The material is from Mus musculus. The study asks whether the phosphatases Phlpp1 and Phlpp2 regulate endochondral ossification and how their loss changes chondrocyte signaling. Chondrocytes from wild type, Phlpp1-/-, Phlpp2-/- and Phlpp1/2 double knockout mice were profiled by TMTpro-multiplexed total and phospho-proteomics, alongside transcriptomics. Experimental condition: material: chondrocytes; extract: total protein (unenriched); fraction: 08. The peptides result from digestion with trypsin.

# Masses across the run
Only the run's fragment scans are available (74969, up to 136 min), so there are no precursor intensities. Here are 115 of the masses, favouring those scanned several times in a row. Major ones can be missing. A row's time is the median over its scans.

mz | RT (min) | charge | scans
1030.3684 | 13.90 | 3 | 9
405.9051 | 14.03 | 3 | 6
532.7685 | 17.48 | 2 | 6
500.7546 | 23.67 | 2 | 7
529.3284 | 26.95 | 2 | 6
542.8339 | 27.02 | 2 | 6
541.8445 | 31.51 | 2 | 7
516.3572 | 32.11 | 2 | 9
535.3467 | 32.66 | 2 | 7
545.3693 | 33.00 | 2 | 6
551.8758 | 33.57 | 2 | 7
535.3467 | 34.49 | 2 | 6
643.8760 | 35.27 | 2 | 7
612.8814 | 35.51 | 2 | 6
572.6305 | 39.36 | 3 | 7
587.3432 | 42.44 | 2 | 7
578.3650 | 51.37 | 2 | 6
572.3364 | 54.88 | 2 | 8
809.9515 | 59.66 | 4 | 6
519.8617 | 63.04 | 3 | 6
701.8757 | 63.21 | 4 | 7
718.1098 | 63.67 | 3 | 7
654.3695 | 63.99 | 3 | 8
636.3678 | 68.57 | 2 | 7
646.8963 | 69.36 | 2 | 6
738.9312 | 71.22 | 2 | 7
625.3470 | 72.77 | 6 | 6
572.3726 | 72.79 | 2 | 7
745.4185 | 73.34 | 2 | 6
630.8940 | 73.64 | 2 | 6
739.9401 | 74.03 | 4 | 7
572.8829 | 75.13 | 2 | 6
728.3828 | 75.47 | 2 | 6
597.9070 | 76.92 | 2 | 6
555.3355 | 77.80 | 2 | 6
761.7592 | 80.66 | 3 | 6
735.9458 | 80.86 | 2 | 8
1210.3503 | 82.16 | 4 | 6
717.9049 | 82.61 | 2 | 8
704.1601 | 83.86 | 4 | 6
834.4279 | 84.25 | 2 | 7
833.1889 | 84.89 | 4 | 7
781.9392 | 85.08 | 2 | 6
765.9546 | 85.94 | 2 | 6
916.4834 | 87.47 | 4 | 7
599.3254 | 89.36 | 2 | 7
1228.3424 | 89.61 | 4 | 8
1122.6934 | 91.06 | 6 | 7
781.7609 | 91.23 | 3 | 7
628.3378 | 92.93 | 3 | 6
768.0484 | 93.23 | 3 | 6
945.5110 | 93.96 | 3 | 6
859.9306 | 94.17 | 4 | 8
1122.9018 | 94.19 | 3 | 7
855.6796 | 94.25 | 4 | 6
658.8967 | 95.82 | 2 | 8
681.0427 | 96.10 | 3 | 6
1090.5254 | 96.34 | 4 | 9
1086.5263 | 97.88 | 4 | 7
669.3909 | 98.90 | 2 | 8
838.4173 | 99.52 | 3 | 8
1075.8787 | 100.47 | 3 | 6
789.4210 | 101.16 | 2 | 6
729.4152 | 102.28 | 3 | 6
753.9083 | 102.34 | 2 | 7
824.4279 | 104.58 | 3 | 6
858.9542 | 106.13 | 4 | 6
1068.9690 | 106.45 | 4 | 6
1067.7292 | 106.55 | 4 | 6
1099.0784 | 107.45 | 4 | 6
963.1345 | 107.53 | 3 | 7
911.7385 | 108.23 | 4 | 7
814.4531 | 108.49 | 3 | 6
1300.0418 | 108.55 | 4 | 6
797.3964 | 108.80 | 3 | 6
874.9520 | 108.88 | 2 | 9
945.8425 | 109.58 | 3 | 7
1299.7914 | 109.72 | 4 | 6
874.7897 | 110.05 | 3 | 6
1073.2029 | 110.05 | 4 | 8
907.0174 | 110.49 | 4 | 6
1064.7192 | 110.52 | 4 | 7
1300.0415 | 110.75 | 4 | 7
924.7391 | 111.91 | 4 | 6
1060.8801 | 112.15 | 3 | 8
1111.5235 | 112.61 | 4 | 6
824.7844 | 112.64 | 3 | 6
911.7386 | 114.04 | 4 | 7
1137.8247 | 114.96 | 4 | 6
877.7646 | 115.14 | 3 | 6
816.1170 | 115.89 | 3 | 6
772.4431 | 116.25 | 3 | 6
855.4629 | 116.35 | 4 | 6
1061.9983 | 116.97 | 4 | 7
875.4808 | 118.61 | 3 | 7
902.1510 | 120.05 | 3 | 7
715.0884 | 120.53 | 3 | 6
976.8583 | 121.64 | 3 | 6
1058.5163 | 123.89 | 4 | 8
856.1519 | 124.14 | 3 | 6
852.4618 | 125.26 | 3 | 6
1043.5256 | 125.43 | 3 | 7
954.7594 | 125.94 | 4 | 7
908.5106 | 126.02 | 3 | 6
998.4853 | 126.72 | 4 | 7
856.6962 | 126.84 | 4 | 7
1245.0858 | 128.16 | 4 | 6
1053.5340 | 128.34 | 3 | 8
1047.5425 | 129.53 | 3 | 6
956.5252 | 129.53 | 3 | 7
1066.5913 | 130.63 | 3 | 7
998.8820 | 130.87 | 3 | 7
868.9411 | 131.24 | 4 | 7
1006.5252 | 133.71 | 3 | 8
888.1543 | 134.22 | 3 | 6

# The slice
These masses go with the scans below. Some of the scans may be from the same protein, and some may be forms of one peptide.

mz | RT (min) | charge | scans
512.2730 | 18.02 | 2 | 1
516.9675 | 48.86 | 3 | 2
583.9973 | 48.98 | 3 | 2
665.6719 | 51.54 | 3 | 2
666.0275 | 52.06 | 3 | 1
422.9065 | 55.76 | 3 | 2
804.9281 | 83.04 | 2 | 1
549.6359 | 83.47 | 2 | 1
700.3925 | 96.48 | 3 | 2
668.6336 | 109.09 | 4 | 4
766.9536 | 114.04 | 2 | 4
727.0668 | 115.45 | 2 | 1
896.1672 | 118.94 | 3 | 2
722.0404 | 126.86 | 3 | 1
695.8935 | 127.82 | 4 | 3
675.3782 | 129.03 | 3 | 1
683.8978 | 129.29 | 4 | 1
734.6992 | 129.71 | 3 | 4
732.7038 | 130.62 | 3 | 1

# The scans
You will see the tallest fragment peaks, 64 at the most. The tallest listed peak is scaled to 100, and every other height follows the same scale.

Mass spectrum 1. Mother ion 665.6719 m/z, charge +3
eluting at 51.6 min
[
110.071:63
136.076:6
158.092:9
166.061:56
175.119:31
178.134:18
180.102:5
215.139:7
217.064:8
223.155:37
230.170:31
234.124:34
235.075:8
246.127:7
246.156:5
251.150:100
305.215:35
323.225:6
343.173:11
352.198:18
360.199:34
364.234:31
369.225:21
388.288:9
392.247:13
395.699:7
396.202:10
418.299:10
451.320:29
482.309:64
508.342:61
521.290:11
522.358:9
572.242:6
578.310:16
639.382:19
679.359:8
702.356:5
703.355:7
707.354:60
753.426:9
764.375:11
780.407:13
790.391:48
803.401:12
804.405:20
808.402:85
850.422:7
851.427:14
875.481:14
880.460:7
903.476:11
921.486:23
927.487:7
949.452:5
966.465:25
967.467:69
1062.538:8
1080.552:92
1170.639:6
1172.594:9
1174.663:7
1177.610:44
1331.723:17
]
Shortlist:
1) [TMTpro]-SEGETIM[Oxidation]SSNMGK[TMTpro] (prob. 99%)
From: Coatomer subunit delta (Arcn1, Q5XJY5)
Fragment assignments:
305.215	intact tag
392.247	b1
451.320	y1
508.342	y2
521.290	b2
578.310	b3
639.382	y3
679.359	a4
707.354	b4
753.426	y4
780.407	a5
790.391	b5-H2O
808.402	b5
903.476	b6-H2O
921.486	b6
927.487	y6

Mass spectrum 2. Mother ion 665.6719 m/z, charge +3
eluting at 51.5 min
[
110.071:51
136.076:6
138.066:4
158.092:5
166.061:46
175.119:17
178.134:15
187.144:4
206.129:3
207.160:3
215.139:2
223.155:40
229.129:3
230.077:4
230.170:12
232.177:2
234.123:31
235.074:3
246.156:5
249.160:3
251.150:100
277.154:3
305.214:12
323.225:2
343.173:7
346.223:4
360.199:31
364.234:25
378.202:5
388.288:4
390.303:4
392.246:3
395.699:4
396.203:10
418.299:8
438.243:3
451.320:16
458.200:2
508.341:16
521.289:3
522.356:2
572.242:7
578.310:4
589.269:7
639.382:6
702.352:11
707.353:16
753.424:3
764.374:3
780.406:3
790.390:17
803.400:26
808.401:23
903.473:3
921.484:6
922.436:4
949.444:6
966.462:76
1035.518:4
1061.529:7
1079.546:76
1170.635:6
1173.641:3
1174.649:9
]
Same precursor as scan 1 and at about the same time. The peaks in common include scan 1's b3, b4, b5, b6, y1, y2, y3 and y4.
Shortlist:
1) [TMTpro]-SEGETIM[Oxidation]SSNMGK[TMTpro] (prob. 90%)
From: Coatomer subunit delta (Arcn1, Q5XJY5)
Fragment assignments:
305.214	intact tag
392.246	b1
451.320	y1
508.341	y2
521.289	b2
578.310	b3
639.382	y3
707.353	b4
753.424	y4
780.406	a5
790.390	b5-H2O
808.401	b5
903.473	b6-H2O
921.484	b6

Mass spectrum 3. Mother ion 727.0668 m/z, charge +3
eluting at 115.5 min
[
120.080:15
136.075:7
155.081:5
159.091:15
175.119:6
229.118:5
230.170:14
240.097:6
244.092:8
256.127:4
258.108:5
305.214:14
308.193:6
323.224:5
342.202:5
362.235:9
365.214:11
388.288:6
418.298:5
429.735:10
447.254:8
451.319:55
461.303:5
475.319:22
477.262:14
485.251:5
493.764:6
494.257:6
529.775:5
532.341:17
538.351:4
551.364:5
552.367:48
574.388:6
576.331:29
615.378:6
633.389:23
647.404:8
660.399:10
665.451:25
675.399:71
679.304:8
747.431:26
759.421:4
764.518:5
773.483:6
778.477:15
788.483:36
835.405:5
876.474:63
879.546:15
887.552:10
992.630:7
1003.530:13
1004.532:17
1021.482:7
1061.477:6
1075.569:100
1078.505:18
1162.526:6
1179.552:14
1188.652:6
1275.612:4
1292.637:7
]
Shortlist:
1) [TMTpro]-GDVVIVLTGWRPGSGFTN (prob. 99%)
From: Pyruvate kinase PKM (Pkm, P52480)
Fragment assignments:
120.080	immonium F
159.091	immonium W
305.214	intact tag
362.235	b1
477.262	b2
576.331	b3
647.404	a4
675.399	b4
679.304	y7
788.483	b5
835.405	y8
887.552	b6
1021.482	y9
1061.477	y10-NH3
1078.505	y10
1162.526	y11-NH3
1179.552	y11
1275.612	y12-NH3
1292.637	y12

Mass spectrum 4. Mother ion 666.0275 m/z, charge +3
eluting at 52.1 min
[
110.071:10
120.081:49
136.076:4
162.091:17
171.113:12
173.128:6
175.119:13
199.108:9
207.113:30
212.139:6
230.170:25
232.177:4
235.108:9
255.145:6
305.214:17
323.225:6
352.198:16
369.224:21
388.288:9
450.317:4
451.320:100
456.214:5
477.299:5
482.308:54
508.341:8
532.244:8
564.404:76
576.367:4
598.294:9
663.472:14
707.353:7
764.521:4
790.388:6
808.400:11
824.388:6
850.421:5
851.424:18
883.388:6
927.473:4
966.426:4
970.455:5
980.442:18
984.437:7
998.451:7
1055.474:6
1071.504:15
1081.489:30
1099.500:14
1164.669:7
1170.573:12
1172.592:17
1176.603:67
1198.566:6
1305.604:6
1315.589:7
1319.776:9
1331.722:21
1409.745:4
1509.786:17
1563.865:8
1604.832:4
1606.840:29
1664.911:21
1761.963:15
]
Shortlist:
1) FSPTQDRPESSTVLK[TMTpro] (prob. 99%)
From: Serine/arginine repetitive matrix protein 2 (Srrm2, Q8BTI8)
Fragment assignments:
120.081	immonium F
207.113	a2
235.108	b2
305.214	intact tag
451.320	y1
564.404	y2
598.294	int. PTQDR
663.472	y3
764.521	y4
1164.669	y8
1315.589	b12-H2O
1563.865	y11
1664.911	y12
1761.963	y13

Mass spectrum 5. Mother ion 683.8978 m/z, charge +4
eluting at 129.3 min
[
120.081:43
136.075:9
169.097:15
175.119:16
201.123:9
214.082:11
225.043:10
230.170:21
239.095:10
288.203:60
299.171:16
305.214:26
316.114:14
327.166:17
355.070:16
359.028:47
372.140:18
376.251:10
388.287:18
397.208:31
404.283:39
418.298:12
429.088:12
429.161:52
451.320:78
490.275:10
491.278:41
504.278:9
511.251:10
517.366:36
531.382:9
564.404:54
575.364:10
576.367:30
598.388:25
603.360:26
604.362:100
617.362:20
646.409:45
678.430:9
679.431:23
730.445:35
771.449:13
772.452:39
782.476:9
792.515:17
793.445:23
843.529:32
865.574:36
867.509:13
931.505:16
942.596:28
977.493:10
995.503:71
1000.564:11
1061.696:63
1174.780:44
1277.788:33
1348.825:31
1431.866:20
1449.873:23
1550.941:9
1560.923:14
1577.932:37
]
Shortlist:
1) [TMTpro]-AGK[TMTpro]PVICATQMLESMIK[TMTpro] (prob. 99%)
From: Pyruvate kinase PKM (Pkm, P52480)
Fragment assignments:
305.214	intact tag
376.251	b1
451.320	y1
564.404	y2
782.476	y4
865.574	b3
1061.696	b5
1174.780	b6
1277.788	b7
1348.825	b8
1431.866	b9-H2O
1449.873	b9
1577.932	b10

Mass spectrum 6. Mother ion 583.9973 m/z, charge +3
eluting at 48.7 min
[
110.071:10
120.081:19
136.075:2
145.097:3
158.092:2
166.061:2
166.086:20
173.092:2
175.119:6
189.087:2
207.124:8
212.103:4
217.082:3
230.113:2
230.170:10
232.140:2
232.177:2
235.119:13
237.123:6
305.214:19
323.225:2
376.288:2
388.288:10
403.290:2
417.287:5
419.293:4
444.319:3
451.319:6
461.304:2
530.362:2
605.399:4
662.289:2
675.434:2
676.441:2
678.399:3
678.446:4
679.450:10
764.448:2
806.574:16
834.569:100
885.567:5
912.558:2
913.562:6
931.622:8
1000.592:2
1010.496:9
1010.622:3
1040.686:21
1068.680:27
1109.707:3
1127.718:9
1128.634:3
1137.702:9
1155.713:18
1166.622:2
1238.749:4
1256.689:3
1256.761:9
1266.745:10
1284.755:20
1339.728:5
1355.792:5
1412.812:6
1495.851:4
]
Shortlist:
1) [TMTpro]-PK[TMTpro]PHSEAGTAF (prob. 99%)
From: Pyruvate kinase PKM (Pkm, P52480)
Fragment assignments:
110.071	immonium H
120.081	immonium F
145.097	int. TA-CO
166.086	y1
173.092	int. TA
189.087	int. SE-CO
207.124	int. PH-CO
212.103	int. AGT-H2O
217.082	int. SE
230.113	int. AGT
235.119	int. PH
237.123	y2
305.214	intact tag
530.362	int. K[TMTpro]P
678.399	b7²⁺
806.574	a2
834.569	b2
931.622	b3
1040.686	a4
1068.680	b4
1127.718	a5
1137.702	b5-H2O
1155.713	b5
1256.761	a6
1266.745	b6-H2O
1284.755	b6
1355.792	b7
1412.812	b8
1495.851	b9-H2O

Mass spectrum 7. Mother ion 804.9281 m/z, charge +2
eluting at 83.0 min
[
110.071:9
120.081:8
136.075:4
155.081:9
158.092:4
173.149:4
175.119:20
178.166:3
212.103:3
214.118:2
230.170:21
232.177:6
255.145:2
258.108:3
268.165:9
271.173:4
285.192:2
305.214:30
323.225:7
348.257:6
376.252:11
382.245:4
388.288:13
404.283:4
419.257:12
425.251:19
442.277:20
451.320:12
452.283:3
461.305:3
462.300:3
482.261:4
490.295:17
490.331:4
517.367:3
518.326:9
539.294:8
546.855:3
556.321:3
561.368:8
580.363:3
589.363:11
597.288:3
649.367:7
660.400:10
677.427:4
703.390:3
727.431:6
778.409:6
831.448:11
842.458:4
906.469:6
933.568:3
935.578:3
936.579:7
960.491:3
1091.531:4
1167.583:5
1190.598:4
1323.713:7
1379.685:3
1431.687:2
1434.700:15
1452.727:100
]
Shortlist:
1) [TMTpro]-NVMEQFNPGLR (prob. 99%)
From: BAR/IMD domain-containing adapter protein 2-like 1 (Baiap2l1, Q9DBJ3)
Fragment assignments:
120.081	immonium F
158.092	y1-NH3
175.119	y1
268.165	int. PGL
305.214	intact tag
419.257	b1
425.251	y4-NH3
442.277	y4
490.331	a2
518.326	b2
539.294	y5-NH3
556.321	y5
649.367	b3
703.390	y6
778.409	b4
831.448	y7
906.469	b5
960.491	y8
1091.531	y9
1167.583	b7
1190.598	y10
Further peaks fit a co-eluting peptide: [TMTpro]-ANVAK[TMTpro]PGLVDDFEK[TMTpro] (3+), giving y1 451.320, b2 490.295, y2 580.363, b3 589.363, b4 660.400, y3 727.431, y4 842.458, y9 1323.713

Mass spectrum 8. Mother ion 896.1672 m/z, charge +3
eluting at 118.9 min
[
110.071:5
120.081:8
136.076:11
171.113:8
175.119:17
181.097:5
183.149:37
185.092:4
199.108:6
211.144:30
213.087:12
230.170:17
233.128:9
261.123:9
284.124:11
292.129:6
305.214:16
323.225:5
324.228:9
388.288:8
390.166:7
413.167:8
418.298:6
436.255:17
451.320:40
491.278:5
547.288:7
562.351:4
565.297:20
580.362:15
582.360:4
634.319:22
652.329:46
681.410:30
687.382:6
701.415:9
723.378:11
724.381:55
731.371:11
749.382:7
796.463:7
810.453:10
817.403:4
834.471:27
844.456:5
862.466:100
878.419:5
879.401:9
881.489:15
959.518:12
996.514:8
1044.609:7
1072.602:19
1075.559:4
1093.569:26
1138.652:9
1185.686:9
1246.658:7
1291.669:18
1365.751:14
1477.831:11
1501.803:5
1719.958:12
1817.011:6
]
Shortlist:
1) [TMTpro]-MESPIPILPLPTPDAETEK[TMTpro] (prob. 99%)
From: Septin-5 (Septin5, Q9Z2Q6)
Fragment assignments:
171.113	int. PT-CO
181.097	int. PT-H2O
183.149	int. PI-CO
185.092	int. SP
199.108	int. PT
211.144	int. PI
213.087	int. PD
284.124	int. PDA
305.214	intact tag
324.228	int. IPI
413.167	int. PDAE
436.255	b1
451.320	y1
547.288	y7²⁺
562.351	y2-H2O
565.297	b2
580.362	y2
634.319	b3-H2O
652.329	b3
681.410	y3
731.371	b4-H2O
749.382	b4
810.453	y4
834.471	a5
844.456	b5-H2O
862.466	b5
881.489	y5
959.518	b6
996.514	y6
1044.609	a7
1072.602	b7
1075.559	y7-H2O
1093.569	y7
1185.686	b8
1291.669	y9
1501.803	y11

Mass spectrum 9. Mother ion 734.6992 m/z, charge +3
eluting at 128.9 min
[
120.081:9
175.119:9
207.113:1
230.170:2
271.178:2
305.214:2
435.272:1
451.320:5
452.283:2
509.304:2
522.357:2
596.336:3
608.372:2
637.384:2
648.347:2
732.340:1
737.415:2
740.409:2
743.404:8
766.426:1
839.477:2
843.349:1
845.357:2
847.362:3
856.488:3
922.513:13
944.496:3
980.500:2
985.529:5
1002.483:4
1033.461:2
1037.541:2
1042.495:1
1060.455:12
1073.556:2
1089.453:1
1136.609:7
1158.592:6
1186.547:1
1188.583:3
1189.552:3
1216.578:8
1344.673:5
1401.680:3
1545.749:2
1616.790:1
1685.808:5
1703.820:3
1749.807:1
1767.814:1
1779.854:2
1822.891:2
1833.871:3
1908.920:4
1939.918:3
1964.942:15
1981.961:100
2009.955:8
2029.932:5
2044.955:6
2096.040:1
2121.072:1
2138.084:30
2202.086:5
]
Shortlist:
1) [TMTpro]-FGVEQDVDM[Oxidation]VFASFIR plus a sodium ion in place of a proton (+21.982 Da), site not determined (prob. 90%)
From: Pyruvate kinase PKM (Pkm, P52480)
Fragment assignments:
120.081	immonium F
175.119	y1
271.178	y2-NH3
305.214	intact tag
435.272	y3
452.283	b1
509.304	b2
608.372	b3
737.415	b4
740.409	y6
839.477	y7
922.513	y8-CH4SO
980.500	b6
1158.592	y10-CH4SO
1188.583	a8
1216.578	b8
1401.680	y12-CH4SO
1545.749	b11-CH4SO
1616.790	b12-CH4SO
1703.820	b13-CH4SO
1749.807	b13-H2O
1767.814	b13
2009.955	b15-H2O
2202.086	p

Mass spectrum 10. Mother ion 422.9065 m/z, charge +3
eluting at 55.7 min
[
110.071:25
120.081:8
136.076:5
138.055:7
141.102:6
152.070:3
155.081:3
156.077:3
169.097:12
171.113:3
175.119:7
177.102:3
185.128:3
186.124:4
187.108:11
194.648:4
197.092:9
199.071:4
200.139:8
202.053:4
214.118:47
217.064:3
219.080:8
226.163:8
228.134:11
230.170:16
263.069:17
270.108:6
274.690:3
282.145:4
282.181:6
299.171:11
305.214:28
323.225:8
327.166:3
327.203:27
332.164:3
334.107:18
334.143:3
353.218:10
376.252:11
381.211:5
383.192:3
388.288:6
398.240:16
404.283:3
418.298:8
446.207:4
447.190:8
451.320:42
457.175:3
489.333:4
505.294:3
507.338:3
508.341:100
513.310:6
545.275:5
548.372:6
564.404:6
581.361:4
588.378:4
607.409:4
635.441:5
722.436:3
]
Shortlist:
1) VNLAM[Oxidation]DVGK[TMTpro] (prob. 99%)
From: Pyruvate kinase PKM (Pkm, P52480)
Fragment assignments:
185.128	int. LA
186.124	a2
197.092	b2-NH3
200.139	int. NL-CO
214.118	b2
219.080	int. AM[Oxidation]
226.163	y1²⁺
228.134	int. NL
263.069	int. M[Oxidation]D
299.171	int. NLA
305.214	intact tag
327.203	b3
332.164	int. LAM[Oxidation]
334.107	int. AM[Oxidation]D
381.211	b4-NH3
398.240	b4
446.207	int. NLAM[Oxidation]
447.190	int. LAM[Oxidation]D
451.320	y1
508.341	y2
545.275	b5
607.409	y3
722.436	y4

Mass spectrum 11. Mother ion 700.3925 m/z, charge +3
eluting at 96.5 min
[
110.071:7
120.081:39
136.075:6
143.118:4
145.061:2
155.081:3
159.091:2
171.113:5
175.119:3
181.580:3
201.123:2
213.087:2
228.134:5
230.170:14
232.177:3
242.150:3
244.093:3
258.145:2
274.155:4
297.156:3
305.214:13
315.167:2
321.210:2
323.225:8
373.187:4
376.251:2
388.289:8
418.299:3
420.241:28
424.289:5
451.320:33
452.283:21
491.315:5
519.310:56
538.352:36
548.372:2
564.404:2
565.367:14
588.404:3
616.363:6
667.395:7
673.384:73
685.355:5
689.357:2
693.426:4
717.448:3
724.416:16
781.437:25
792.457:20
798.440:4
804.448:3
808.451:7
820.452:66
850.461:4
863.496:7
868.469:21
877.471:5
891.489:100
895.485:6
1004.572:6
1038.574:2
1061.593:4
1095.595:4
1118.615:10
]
Shortlist:
1) [TMTpro]-DVPGFAIGGLSGGESK[TMTpro] (prob. 99%)
From: Queuine tRNA-ribosyltransferase catalytic subunit 1 (Qtrt1, Q9JMA2)
Fragment assignments:
120.081	immonium F
143.118	int. IG-CO
145.061	int. SG
155.081	int. PG
171.113	int. IG
201.123	int. LS
228.134	int. IGG
242.150	int. AIG
244.093	int. GGE
258.145	int. GLS
305.214	intact tag
315.167	int. GGLS
373.187	int. PGFA
420.241	b1
451.320	y1
491.315	a2
519.310	b2
538.352	y2
616.363	b3
667.395	y3
673.384	b4
724.416	y4
781.437	y5
792.457	a5
820.452	b5
850.461	y6-H2O
863.496	a6
868.469	y6
891.489	b6
1004.572	b7
1038.574	y8
1061.593	b8
1095.595	y9
1118.615	b9

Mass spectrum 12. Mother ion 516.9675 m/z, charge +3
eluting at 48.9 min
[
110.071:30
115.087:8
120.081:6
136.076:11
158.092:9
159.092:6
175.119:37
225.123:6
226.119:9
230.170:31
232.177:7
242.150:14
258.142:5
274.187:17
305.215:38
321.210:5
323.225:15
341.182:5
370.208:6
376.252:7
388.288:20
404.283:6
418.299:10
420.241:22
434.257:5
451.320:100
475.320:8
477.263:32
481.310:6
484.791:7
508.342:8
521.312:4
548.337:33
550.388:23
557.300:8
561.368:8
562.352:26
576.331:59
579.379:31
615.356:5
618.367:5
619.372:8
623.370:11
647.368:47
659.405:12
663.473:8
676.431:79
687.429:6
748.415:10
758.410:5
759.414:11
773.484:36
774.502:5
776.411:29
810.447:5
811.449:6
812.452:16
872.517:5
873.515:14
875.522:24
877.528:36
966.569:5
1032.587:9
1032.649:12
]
Shortlist:
1) [TMTpro]-DGVAEPPQK[TMTpro] (prob. 99%)
From: Starch-binding domain-containing protein 1 (Stbd1, Q8C7E7)
Fragment assignments:
226.119	int. PQ
305.215	intact tag
420.241	b1
451.320	y1
477.263	b2
548.337	a3
561.368	y2-H2O
562.352	y2-NH3
576.331	b3
579.379	y2
619.372	a4
647.368	b4
659.405	y3-NH3
676.431	y3
748.415	a5
773.484	y4
776.411	b5

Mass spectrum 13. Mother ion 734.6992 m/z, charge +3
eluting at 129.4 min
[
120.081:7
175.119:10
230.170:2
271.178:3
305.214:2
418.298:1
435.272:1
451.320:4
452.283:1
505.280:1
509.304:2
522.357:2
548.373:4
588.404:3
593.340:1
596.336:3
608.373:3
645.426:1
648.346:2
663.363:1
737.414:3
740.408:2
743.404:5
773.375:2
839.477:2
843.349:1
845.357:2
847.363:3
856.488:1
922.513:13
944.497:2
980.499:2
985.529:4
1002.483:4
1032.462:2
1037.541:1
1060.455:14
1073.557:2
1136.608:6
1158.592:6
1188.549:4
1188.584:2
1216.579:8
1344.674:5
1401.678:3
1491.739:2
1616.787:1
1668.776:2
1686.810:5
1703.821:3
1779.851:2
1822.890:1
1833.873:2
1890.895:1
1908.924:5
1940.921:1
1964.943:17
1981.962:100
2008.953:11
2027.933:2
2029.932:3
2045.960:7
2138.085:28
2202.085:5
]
Shortlist:
1) [TMTpro]-FGVEQDVDM[Oxidation]VFASFIR plus a sodium ion in place of a proton (+21.982 Da), site not determined (prob. 40%)
From: Pyruvate kinase PKM (Pkm, P52480), if the peptide is right
Fragment assignments:
120.081	immonium F
175.119	y1
271.178	y2-NH3
305.214	intact tag
435.272	y3
452.283	b1
505.280	y4-NH3
509.304	b2
593.340	y5
608.373	b3
737.414	b4
740.408	y6
839.477	y7
922.513	y8-CH4SO
1002.483	b6
1037.541	y9-CH4SO
1136.608	y10-CH4SO
1188.584	a8
1216.579	b8
1401.678	y12-CH4SO
1616.787	b12-CH4SO
1686.810	y15-CH4SO
1703.821	b13-CH4SO
2202.085	p

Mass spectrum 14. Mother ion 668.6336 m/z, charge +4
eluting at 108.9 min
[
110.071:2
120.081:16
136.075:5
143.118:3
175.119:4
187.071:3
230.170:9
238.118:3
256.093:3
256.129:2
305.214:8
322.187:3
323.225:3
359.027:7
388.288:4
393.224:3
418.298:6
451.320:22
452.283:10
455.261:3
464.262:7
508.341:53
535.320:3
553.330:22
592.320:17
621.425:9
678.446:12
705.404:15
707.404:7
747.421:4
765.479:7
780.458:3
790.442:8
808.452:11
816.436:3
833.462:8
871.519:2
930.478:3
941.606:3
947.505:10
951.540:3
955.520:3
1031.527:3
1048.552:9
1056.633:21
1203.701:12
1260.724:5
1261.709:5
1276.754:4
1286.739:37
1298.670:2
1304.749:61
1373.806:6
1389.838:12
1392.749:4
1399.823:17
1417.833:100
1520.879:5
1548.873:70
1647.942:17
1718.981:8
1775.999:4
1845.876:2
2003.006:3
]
Shortlist:
1) [TMTpro]-K[TMTpro]GFDFTLMVAGESGLGK[TMTpro] selected as M+2 (prob. 99%)
From: Septin-5 (Septin5, Q9Z2Q6) (or a close relative)
Fragment assignments:
120.081	immonium F
187.071	int. GE
305.214	intact tag
451.320	y1
508.341	y2
621.425	y3
678.446	y4
765.479	y5
941.606	b3
951.540	y7
1056.633	b4
1203.701	b5
1276.754	a6
1286.739	b6-H2O
1304.749	b6
1389.838	a7
1399.823	b7-H2O
1417.833	b7
1520.879	a8
1548.873	b8
1647.942	b9
1718.981	b10
1775.999	b11

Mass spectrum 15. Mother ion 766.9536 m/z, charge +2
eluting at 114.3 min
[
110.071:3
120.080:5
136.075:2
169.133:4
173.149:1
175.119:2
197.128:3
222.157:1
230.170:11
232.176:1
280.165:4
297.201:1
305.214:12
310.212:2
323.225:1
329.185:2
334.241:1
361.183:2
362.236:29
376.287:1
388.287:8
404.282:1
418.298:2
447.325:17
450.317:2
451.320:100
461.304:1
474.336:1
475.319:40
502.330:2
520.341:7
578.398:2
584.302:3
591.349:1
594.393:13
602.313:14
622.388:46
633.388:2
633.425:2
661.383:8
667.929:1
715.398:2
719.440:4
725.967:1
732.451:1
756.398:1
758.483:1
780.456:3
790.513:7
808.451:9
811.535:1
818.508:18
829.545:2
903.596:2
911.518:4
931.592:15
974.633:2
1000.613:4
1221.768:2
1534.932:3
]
Shortlist:
1) [TMTpro]-GIFPVLC[Trioxidation]K[TMTpro] (prob. 90%)
From: Pyruvate kinase PKM (Pkm, P52480)
Fragment assignments:
120.080	immonium F
169.133	int. PV-CO
197.128	int. PV
305.214	intact tag
310.212	int. PVL
334.241	a1
362.236	b1
447.325	a2
451.320	y1
475.319	b2
584.302	y2-H2O
594.393	a3
602.313	y2
622.388	b3
715.398	y3
719.440	b4
790.513	a5
818.508	b5
903.596	a6
911.518	y5
931.592	b6

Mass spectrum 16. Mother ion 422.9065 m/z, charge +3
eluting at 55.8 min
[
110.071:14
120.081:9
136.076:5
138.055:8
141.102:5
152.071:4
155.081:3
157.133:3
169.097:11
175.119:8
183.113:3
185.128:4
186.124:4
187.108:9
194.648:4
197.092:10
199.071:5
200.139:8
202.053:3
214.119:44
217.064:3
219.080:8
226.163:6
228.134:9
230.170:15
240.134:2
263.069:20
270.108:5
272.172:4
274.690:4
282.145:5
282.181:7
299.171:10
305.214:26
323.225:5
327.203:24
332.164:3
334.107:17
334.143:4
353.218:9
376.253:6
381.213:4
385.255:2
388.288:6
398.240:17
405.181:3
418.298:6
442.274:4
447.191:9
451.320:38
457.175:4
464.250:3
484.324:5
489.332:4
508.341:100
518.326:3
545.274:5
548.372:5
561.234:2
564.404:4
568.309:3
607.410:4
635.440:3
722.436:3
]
The same precursor as scan 10 and at about the same time. Recurring here: scan 10's b3, b4, b5, y1, y1²⁺, y2, y3 and y4.
Shortlist:
1) VNLAM[Oxidation]DVGK[TMTpro] (prob. 99%)
From: Pyruvate kinase PKM (Pkm, P52480)
Fragment assignments:
157.133	int. LA-CO
185.128	int. LA
186.124	a2
197.092	b2-NH3
200.139	int. NL-CO
214.119	b2
219.080	int. AM[Oxidation]
226.163	y1²⁺
228.134	int. NL
263.069	int. M[Oxidation]D
299.171	int. NLA
305.214	intact tag
327.203	b3
332.164	int. LAM[Oxidation]
334.107	int. AM[Oxidation]D
381.213	b4-NH3
398.240	b4
447.191	int. LAM[Oxidation]D
451.320	y1
508.341	y2
545.274	b5
607.410	y3
722.436	y4

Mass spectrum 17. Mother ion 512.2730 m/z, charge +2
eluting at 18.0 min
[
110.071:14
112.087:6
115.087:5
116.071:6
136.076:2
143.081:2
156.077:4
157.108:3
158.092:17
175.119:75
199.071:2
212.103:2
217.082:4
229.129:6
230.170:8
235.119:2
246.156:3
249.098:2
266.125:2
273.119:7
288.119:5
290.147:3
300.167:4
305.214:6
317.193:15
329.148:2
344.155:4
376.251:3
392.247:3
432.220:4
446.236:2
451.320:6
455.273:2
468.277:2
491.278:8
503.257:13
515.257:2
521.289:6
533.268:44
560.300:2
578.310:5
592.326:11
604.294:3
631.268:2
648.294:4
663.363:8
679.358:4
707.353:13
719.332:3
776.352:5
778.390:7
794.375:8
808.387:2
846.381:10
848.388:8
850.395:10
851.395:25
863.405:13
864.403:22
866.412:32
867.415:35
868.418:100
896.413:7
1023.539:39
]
Shortlist:
1) [TMTpro]-ADSEAAR (prob. 99%)
From: Starch-binding domain-containing protein 1 (Stbd1, Q8C7E7)
Fragment assignments:
112.087	immonium R-NH3
157.108	y1-H2O
158.092	y1-NH3
175.119	y1
229.129	y2-NH3
246.156	y2
288.119	int. SEA
300.167	y3-NH3
305.214	intact tag
317.193	y3
376.251	b1
446.236	y4
491.278	b2
515.257	y5-H2O
533.268	y5
560.300	b3-H2O
578.310	b3
631.268	y6-NH3
648.294	y6
679.358	a4
707.353	b4
778.390	b5
1023.539	p

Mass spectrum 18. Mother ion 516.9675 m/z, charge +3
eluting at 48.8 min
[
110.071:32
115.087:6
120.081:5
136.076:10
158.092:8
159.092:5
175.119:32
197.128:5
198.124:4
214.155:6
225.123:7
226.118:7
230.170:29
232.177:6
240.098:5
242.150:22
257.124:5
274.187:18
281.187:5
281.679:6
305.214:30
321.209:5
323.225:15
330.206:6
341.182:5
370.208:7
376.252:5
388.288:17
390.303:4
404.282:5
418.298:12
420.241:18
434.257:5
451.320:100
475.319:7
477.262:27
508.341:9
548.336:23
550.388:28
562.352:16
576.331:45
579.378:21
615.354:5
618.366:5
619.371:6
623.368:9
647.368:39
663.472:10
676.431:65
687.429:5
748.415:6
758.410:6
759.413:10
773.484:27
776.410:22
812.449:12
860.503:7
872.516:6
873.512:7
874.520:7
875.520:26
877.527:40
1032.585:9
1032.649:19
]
The same precursor as scan 12 and at about the same time. Shared peaks include that scan's b2, b3, b4, b5, y1, y2, y3 and y4.
Shortlist:
1) [TMTpro]-DGVAEPPQK[TMTpro] (prob. 99%)
From: Starch-binding domain-containing protein 1 (Stbd1, Q8C7E7)
Fragment assignments:
198.124	int. PQ-CO
226.118	int. PQ
281.679	y2-NH3²⁺
305.214	intact tag
330.206	y3-NH3²⁺
420.241	b1
451.320	y1
477.262	b2
548.336	a3
562.352	y2-NH3
576.331	b3
579.378	y2
619.371	a4
647.368	b4
676.431	y3
748.415	a5
773.484	y4
776.410	b5

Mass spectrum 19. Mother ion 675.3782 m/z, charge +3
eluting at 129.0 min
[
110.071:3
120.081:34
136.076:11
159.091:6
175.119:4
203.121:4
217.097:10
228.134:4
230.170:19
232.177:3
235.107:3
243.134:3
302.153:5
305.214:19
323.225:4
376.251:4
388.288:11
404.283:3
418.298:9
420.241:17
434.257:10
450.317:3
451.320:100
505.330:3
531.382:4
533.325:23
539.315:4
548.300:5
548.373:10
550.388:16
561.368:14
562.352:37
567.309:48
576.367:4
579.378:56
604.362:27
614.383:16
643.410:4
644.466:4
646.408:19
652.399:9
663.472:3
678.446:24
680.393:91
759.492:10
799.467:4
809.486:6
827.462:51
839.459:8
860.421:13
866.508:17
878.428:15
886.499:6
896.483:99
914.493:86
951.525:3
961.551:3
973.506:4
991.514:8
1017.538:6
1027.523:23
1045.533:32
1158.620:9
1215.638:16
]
Shortlist:
1) [TMTpro]-DFIFSMLGMVQK[TMTpro] (prob. 99%)
From: Nucleotidyltransferase MB21D2 (Mb21d2, D3Z742)
Fragment assignments:
120.081	immonium F
217.097	int. FS-H2O
228.134	int. VQ
235.107	int. FS
302.153	int. MLG
305.214	intact tag
420.241	b1
451.320	y1
539.315	a2
561.368	y2-H2O
562.352	y2-NH3
567.309	b2
579.378	y2
652.399	a3
678.446	y3
680.393	b3
799.467	a4
809.486	y4
827.462	b4
866.508	y5
886.499	a5
896.483	b5-H2O
914.493	b5
1017.538	a6
1027.523	b6-H2O
1045.533	b6
1158.620	b7
1215.638	b8

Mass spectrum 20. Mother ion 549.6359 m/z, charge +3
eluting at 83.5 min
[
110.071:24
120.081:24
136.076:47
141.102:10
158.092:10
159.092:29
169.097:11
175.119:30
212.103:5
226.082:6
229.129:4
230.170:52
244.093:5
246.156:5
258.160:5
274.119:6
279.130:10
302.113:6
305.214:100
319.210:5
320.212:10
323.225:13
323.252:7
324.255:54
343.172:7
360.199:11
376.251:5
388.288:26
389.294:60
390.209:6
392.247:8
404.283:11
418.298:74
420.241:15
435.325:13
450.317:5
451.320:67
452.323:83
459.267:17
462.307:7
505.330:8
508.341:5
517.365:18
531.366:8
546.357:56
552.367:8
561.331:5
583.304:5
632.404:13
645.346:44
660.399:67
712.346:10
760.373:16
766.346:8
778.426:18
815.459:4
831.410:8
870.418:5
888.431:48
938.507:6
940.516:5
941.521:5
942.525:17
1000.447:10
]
Shortlist:
1) [TMTpro]-LQNVGADWVNAR (prob. 99%)
From: Starch-binding domain-containing protein 1 (Stbd1, Q8C7E7)
Fragment assignments:
158.092	y1-NH3
159.092	immonium W
175.119	y1
229.129	y2-NH3
244.093	int. GAD
246.156	y2
305.214	intact tag
343.172	y3-NH3
360.199	y3
418.298	b1
459.267	y4
546.357	b2
632.404	a3
645.346	y5
660.399	b3
760.373	y6
831.410	y7
870.418	y8-H2O
888.431	y8

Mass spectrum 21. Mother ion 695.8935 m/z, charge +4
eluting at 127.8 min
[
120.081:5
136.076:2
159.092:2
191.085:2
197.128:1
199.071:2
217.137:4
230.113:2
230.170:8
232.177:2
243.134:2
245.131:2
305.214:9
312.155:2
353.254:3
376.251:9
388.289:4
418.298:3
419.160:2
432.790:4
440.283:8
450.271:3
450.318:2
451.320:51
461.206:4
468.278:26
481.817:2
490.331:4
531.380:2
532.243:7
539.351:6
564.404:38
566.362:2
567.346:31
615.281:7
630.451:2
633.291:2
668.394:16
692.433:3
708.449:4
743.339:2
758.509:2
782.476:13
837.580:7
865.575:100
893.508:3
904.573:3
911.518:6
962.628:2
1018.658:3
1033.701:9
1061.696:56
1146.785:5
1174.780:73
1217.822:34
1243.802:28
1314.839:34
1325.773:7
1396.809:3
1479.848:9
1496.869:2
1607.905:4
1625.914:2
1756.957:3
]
Against scan 5, this peptide measures about 47.98 Da heavier. The peaks in common include scan 5's b1, b3, b5, b6, y1, y2 and y4. Moved by the same mass: scan 5's b7 to 1325.773, b8 to 1396.809, b10 to 1625.914.
Shortlist:
1) [TMTpro]-AGK[TMTpro]PVIC[Trioxidation]ATQMLESMIK[TMTpro] (prob. 90%)
From: Pyruvate kinase PKM (Pkm, P52480)
Fragment assignments:
197.128	int. PV
217.137	int. ML-CO
230.113	int. TQ
243.134	int. LE
245.131	int. ML
305.214	intact tag
376.251	b1
451.320	y1
461.206	int. PVIC[Trioxidation]
481.817	b4²⁺
490.331	int. GK[TMTpro]
532.243	int. PVIC[Trioxidation]A
564.404	y2
633.291	int. PVIC[Trioxidation]AT
782.476	y4
837.580	a3
865.575	b3
893.508	y5-H2O
911.518	y5
962.628	b4
1033.701	a5
1061.696	b5
1146.785	a6
1174.780	b6
1325.773	b7
1396.809	b8
1479.848	b9-H2O
1607.905	b10-H2O
1625.914	b10
1756.957	b11

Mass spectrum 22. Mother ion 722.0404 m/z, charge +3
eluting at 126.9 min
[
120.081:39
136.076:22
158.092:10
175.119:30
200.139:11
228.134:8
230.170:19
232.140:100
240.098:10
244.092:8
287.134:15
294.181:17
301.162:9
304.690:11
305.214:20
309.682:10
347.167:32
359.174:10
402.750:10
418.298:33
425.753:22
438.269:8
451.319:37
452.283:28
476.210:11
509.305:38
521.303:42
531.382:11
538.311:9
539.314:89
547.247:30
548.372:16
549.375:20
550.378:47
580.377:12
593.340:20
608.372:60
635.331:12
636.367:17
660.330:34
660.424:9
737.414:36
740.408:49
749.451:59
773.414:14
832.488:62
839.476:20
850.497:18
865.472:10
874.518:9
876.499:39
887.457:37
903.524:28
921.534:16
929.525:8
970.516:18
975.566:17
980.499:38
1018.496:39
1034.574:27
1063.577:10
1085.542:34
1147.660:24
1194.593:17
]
Relative to scan 9, the neutral mass is about 37.98 Da lighter. Recurring here: that scan's b1, b2, b3, b4, b6, y1, y6 and y7.
Shortlist:
1) [TMTpro]-FGVEQDVDMVFASFIR (prob. 99%)
From: Pyruvate kinase PKM (Pkm, P52480)
Fragment assignments:
120.081	immonium F
158.092	y1-NH3
175.119	y1
305.214	intact tag
452.283	b1
509.305	b2
580.377	a3
593.340	y5
608.372	b3
737.414	b4
740.408	y6
839.476	y7
865.472	b5
970.516	y8
980.499	b6
1085.542	y9
1194.593	b8

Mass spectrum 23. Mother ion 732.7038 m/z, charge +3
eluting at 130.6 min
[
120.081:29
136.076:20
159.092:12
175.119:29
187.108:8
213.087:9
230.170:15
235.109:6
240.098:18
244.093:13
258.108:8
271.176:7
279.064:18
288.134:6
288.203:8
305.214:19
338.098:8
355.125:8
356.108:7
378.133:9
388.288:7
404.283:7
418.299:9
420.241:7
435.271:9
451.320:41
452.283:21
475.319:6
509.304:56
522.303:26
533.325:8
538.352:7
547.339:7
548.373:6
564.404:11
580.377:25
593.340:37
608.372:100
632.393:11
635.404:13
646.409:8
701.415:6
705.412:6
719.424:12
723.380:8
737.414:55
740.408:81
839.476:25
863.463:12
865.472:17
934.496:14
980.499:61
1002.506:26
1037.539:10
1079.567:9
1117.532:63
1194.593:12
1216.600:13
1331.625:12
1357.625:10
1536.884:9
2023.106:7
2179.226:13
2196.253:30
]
Compared with scan 22, this peptide measures about 31.99 Da heavier. Shared peaks include scan 22's b4, b5, b6, b8, y1, y5, y6 and y7. Moved by the same mass: that scan's y8 to 1002.506, y9 to 1117.532.
Shortlist:
1) [TMTpro]-FGVEQDVDM[Dioxidation]VFASFIR (prob. 90%)
From: Pyruvate kinase PKM (Pkm, P52480)
Fragment assignments:
120.081	immonium F
175.119	y1
235.109	int. SF
240.098	int. EQ-H2O
244.093	int. QD
258.108	int. EQ
271.176	y2-NH3
279.064	int. DM[Dioxidation]
288.203	y2
305.214	intact tag
378.133	int. VDM[Dioxidation]
420.241	y7²⁺
435.271	y3
452.283	b1
509.304	b2
522.303	y4
580.377	a3
593.340	y5
608.372	b3
723.380	y6-NH3
737.414	b4
740.408	y6
839.476	y7
865.472	b5
980.499	b6
1002.506	y8
1079.567	b7
1117.532	y9
1194.593	b8
1216.600	y10
1331.625	y11
1357.625	b9

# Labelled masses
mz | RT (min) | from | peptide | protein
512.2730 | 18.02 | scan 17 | [TMTpro]-ADSEAAR | Stbd1
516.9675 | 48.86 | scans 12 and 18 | [TMTpro]-DGVAEPPQK[TMTpro] | Stbd1
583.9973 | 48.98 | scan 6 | [TMTpro]-PK[TMTpro]PHSEAGTAF | Pkm
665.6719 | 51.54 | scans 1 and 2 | [TMTpro]-SEGETIM[Oxidation]SSNMGK[TMTpro] | Arcn1
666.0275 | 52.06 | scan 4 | FSPTQDRPESSTVLK[TMTpro] | Srrm2
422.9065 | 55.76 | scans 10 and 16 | VNLAM[Oxidation]DVGK[TMTpro] | Pkm
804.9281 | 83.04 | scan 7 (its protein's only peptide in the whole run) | [TMTpro]-NVMEQFNPGLR | Baiap2l1 (rests on one peptide)
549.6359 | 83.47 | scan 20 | [TMTpro]-LQNVGADWVNAR | Stbd1
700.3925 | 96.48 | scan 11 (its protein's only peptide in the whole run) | [TMTpro]-DVPGFAIGGLSGGESK[TMTpro] | Qtrt1 (rests on one peptide)
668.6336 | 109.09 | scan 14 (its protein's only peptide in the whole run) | [TMTpro]-K[TMTpro]GFDFTLMVAGESGLGK[TMTpro] selected as M+2 | Septin5 (or a close relative) (rests on one peptide)
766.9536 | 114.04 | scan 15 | [TMTpro]-GIFPVLC[Trioxidation]K[TMTpro] | Pkm
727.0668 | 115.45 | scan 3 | [TMTpro]-GDVVIVLTGWRPGSGFTN | Pkm
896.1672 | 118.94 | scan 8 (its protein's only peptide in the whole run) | [TMTpro]-MESPIPILPLPTPDAETEK[TMTpro] | Septin5 (rests on one peptide)
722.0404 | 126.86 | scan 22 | [TMTpro]-FGVEQDVDMVFASFIR | Pkm
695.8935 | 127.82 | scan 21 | [TMTpro]-AGK[TMTpro]PVIC[Trioxidation]ATQMLESMIK[TMTpro] | Pkm
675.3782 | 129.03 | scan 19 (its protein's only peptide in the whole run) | [TMTpro]-DFIFSMLGMVQK[TMTpro] | Mb21d2 (rests on one peptide)
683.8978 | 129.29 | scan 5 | [TMTpro]-AGK[TMTpro]PVICATQMLESMIK[TMTpro] | Pkm
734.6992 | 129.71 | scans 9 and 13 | [TMTpro]-FGVEQDVDM[Oxidation]VFASFIR, carrying a sodium ion in place of a proton (+21.982 Da) at an undetermined site | Pkm
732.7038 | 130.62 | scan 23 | [TMTpro]-FGVEQDVDM[Dioxidation]VFASFIR | Pkm

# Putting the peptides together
- Scans 3, 5, 6, 9, 10, 15, 16, 21, 22 and 23: 6 peptides of Pyruvate kinase PKM (Pkm, P52480). These scans cover residues 2-12, 231-246, 320-336, 468-475, 490-498 and 506-523 of its 531 residues. Scan 13 may belong here too.
- Scans 8 and 14: 2 peptides of Septin-5 (Septin5, Q9Z2Q6). These scans cover residues 41-57 and 325-343 of its 369 residues. 1 of the peptides could also come from a close relative.
- Scans 12, 17, 18 and 20: 3 peptides of Starch-binding domain-containing protein 1 (Stbd1, Q8C7E7). These scans cover residues 33-41, 102-113 and 128-134 of its 338 residues.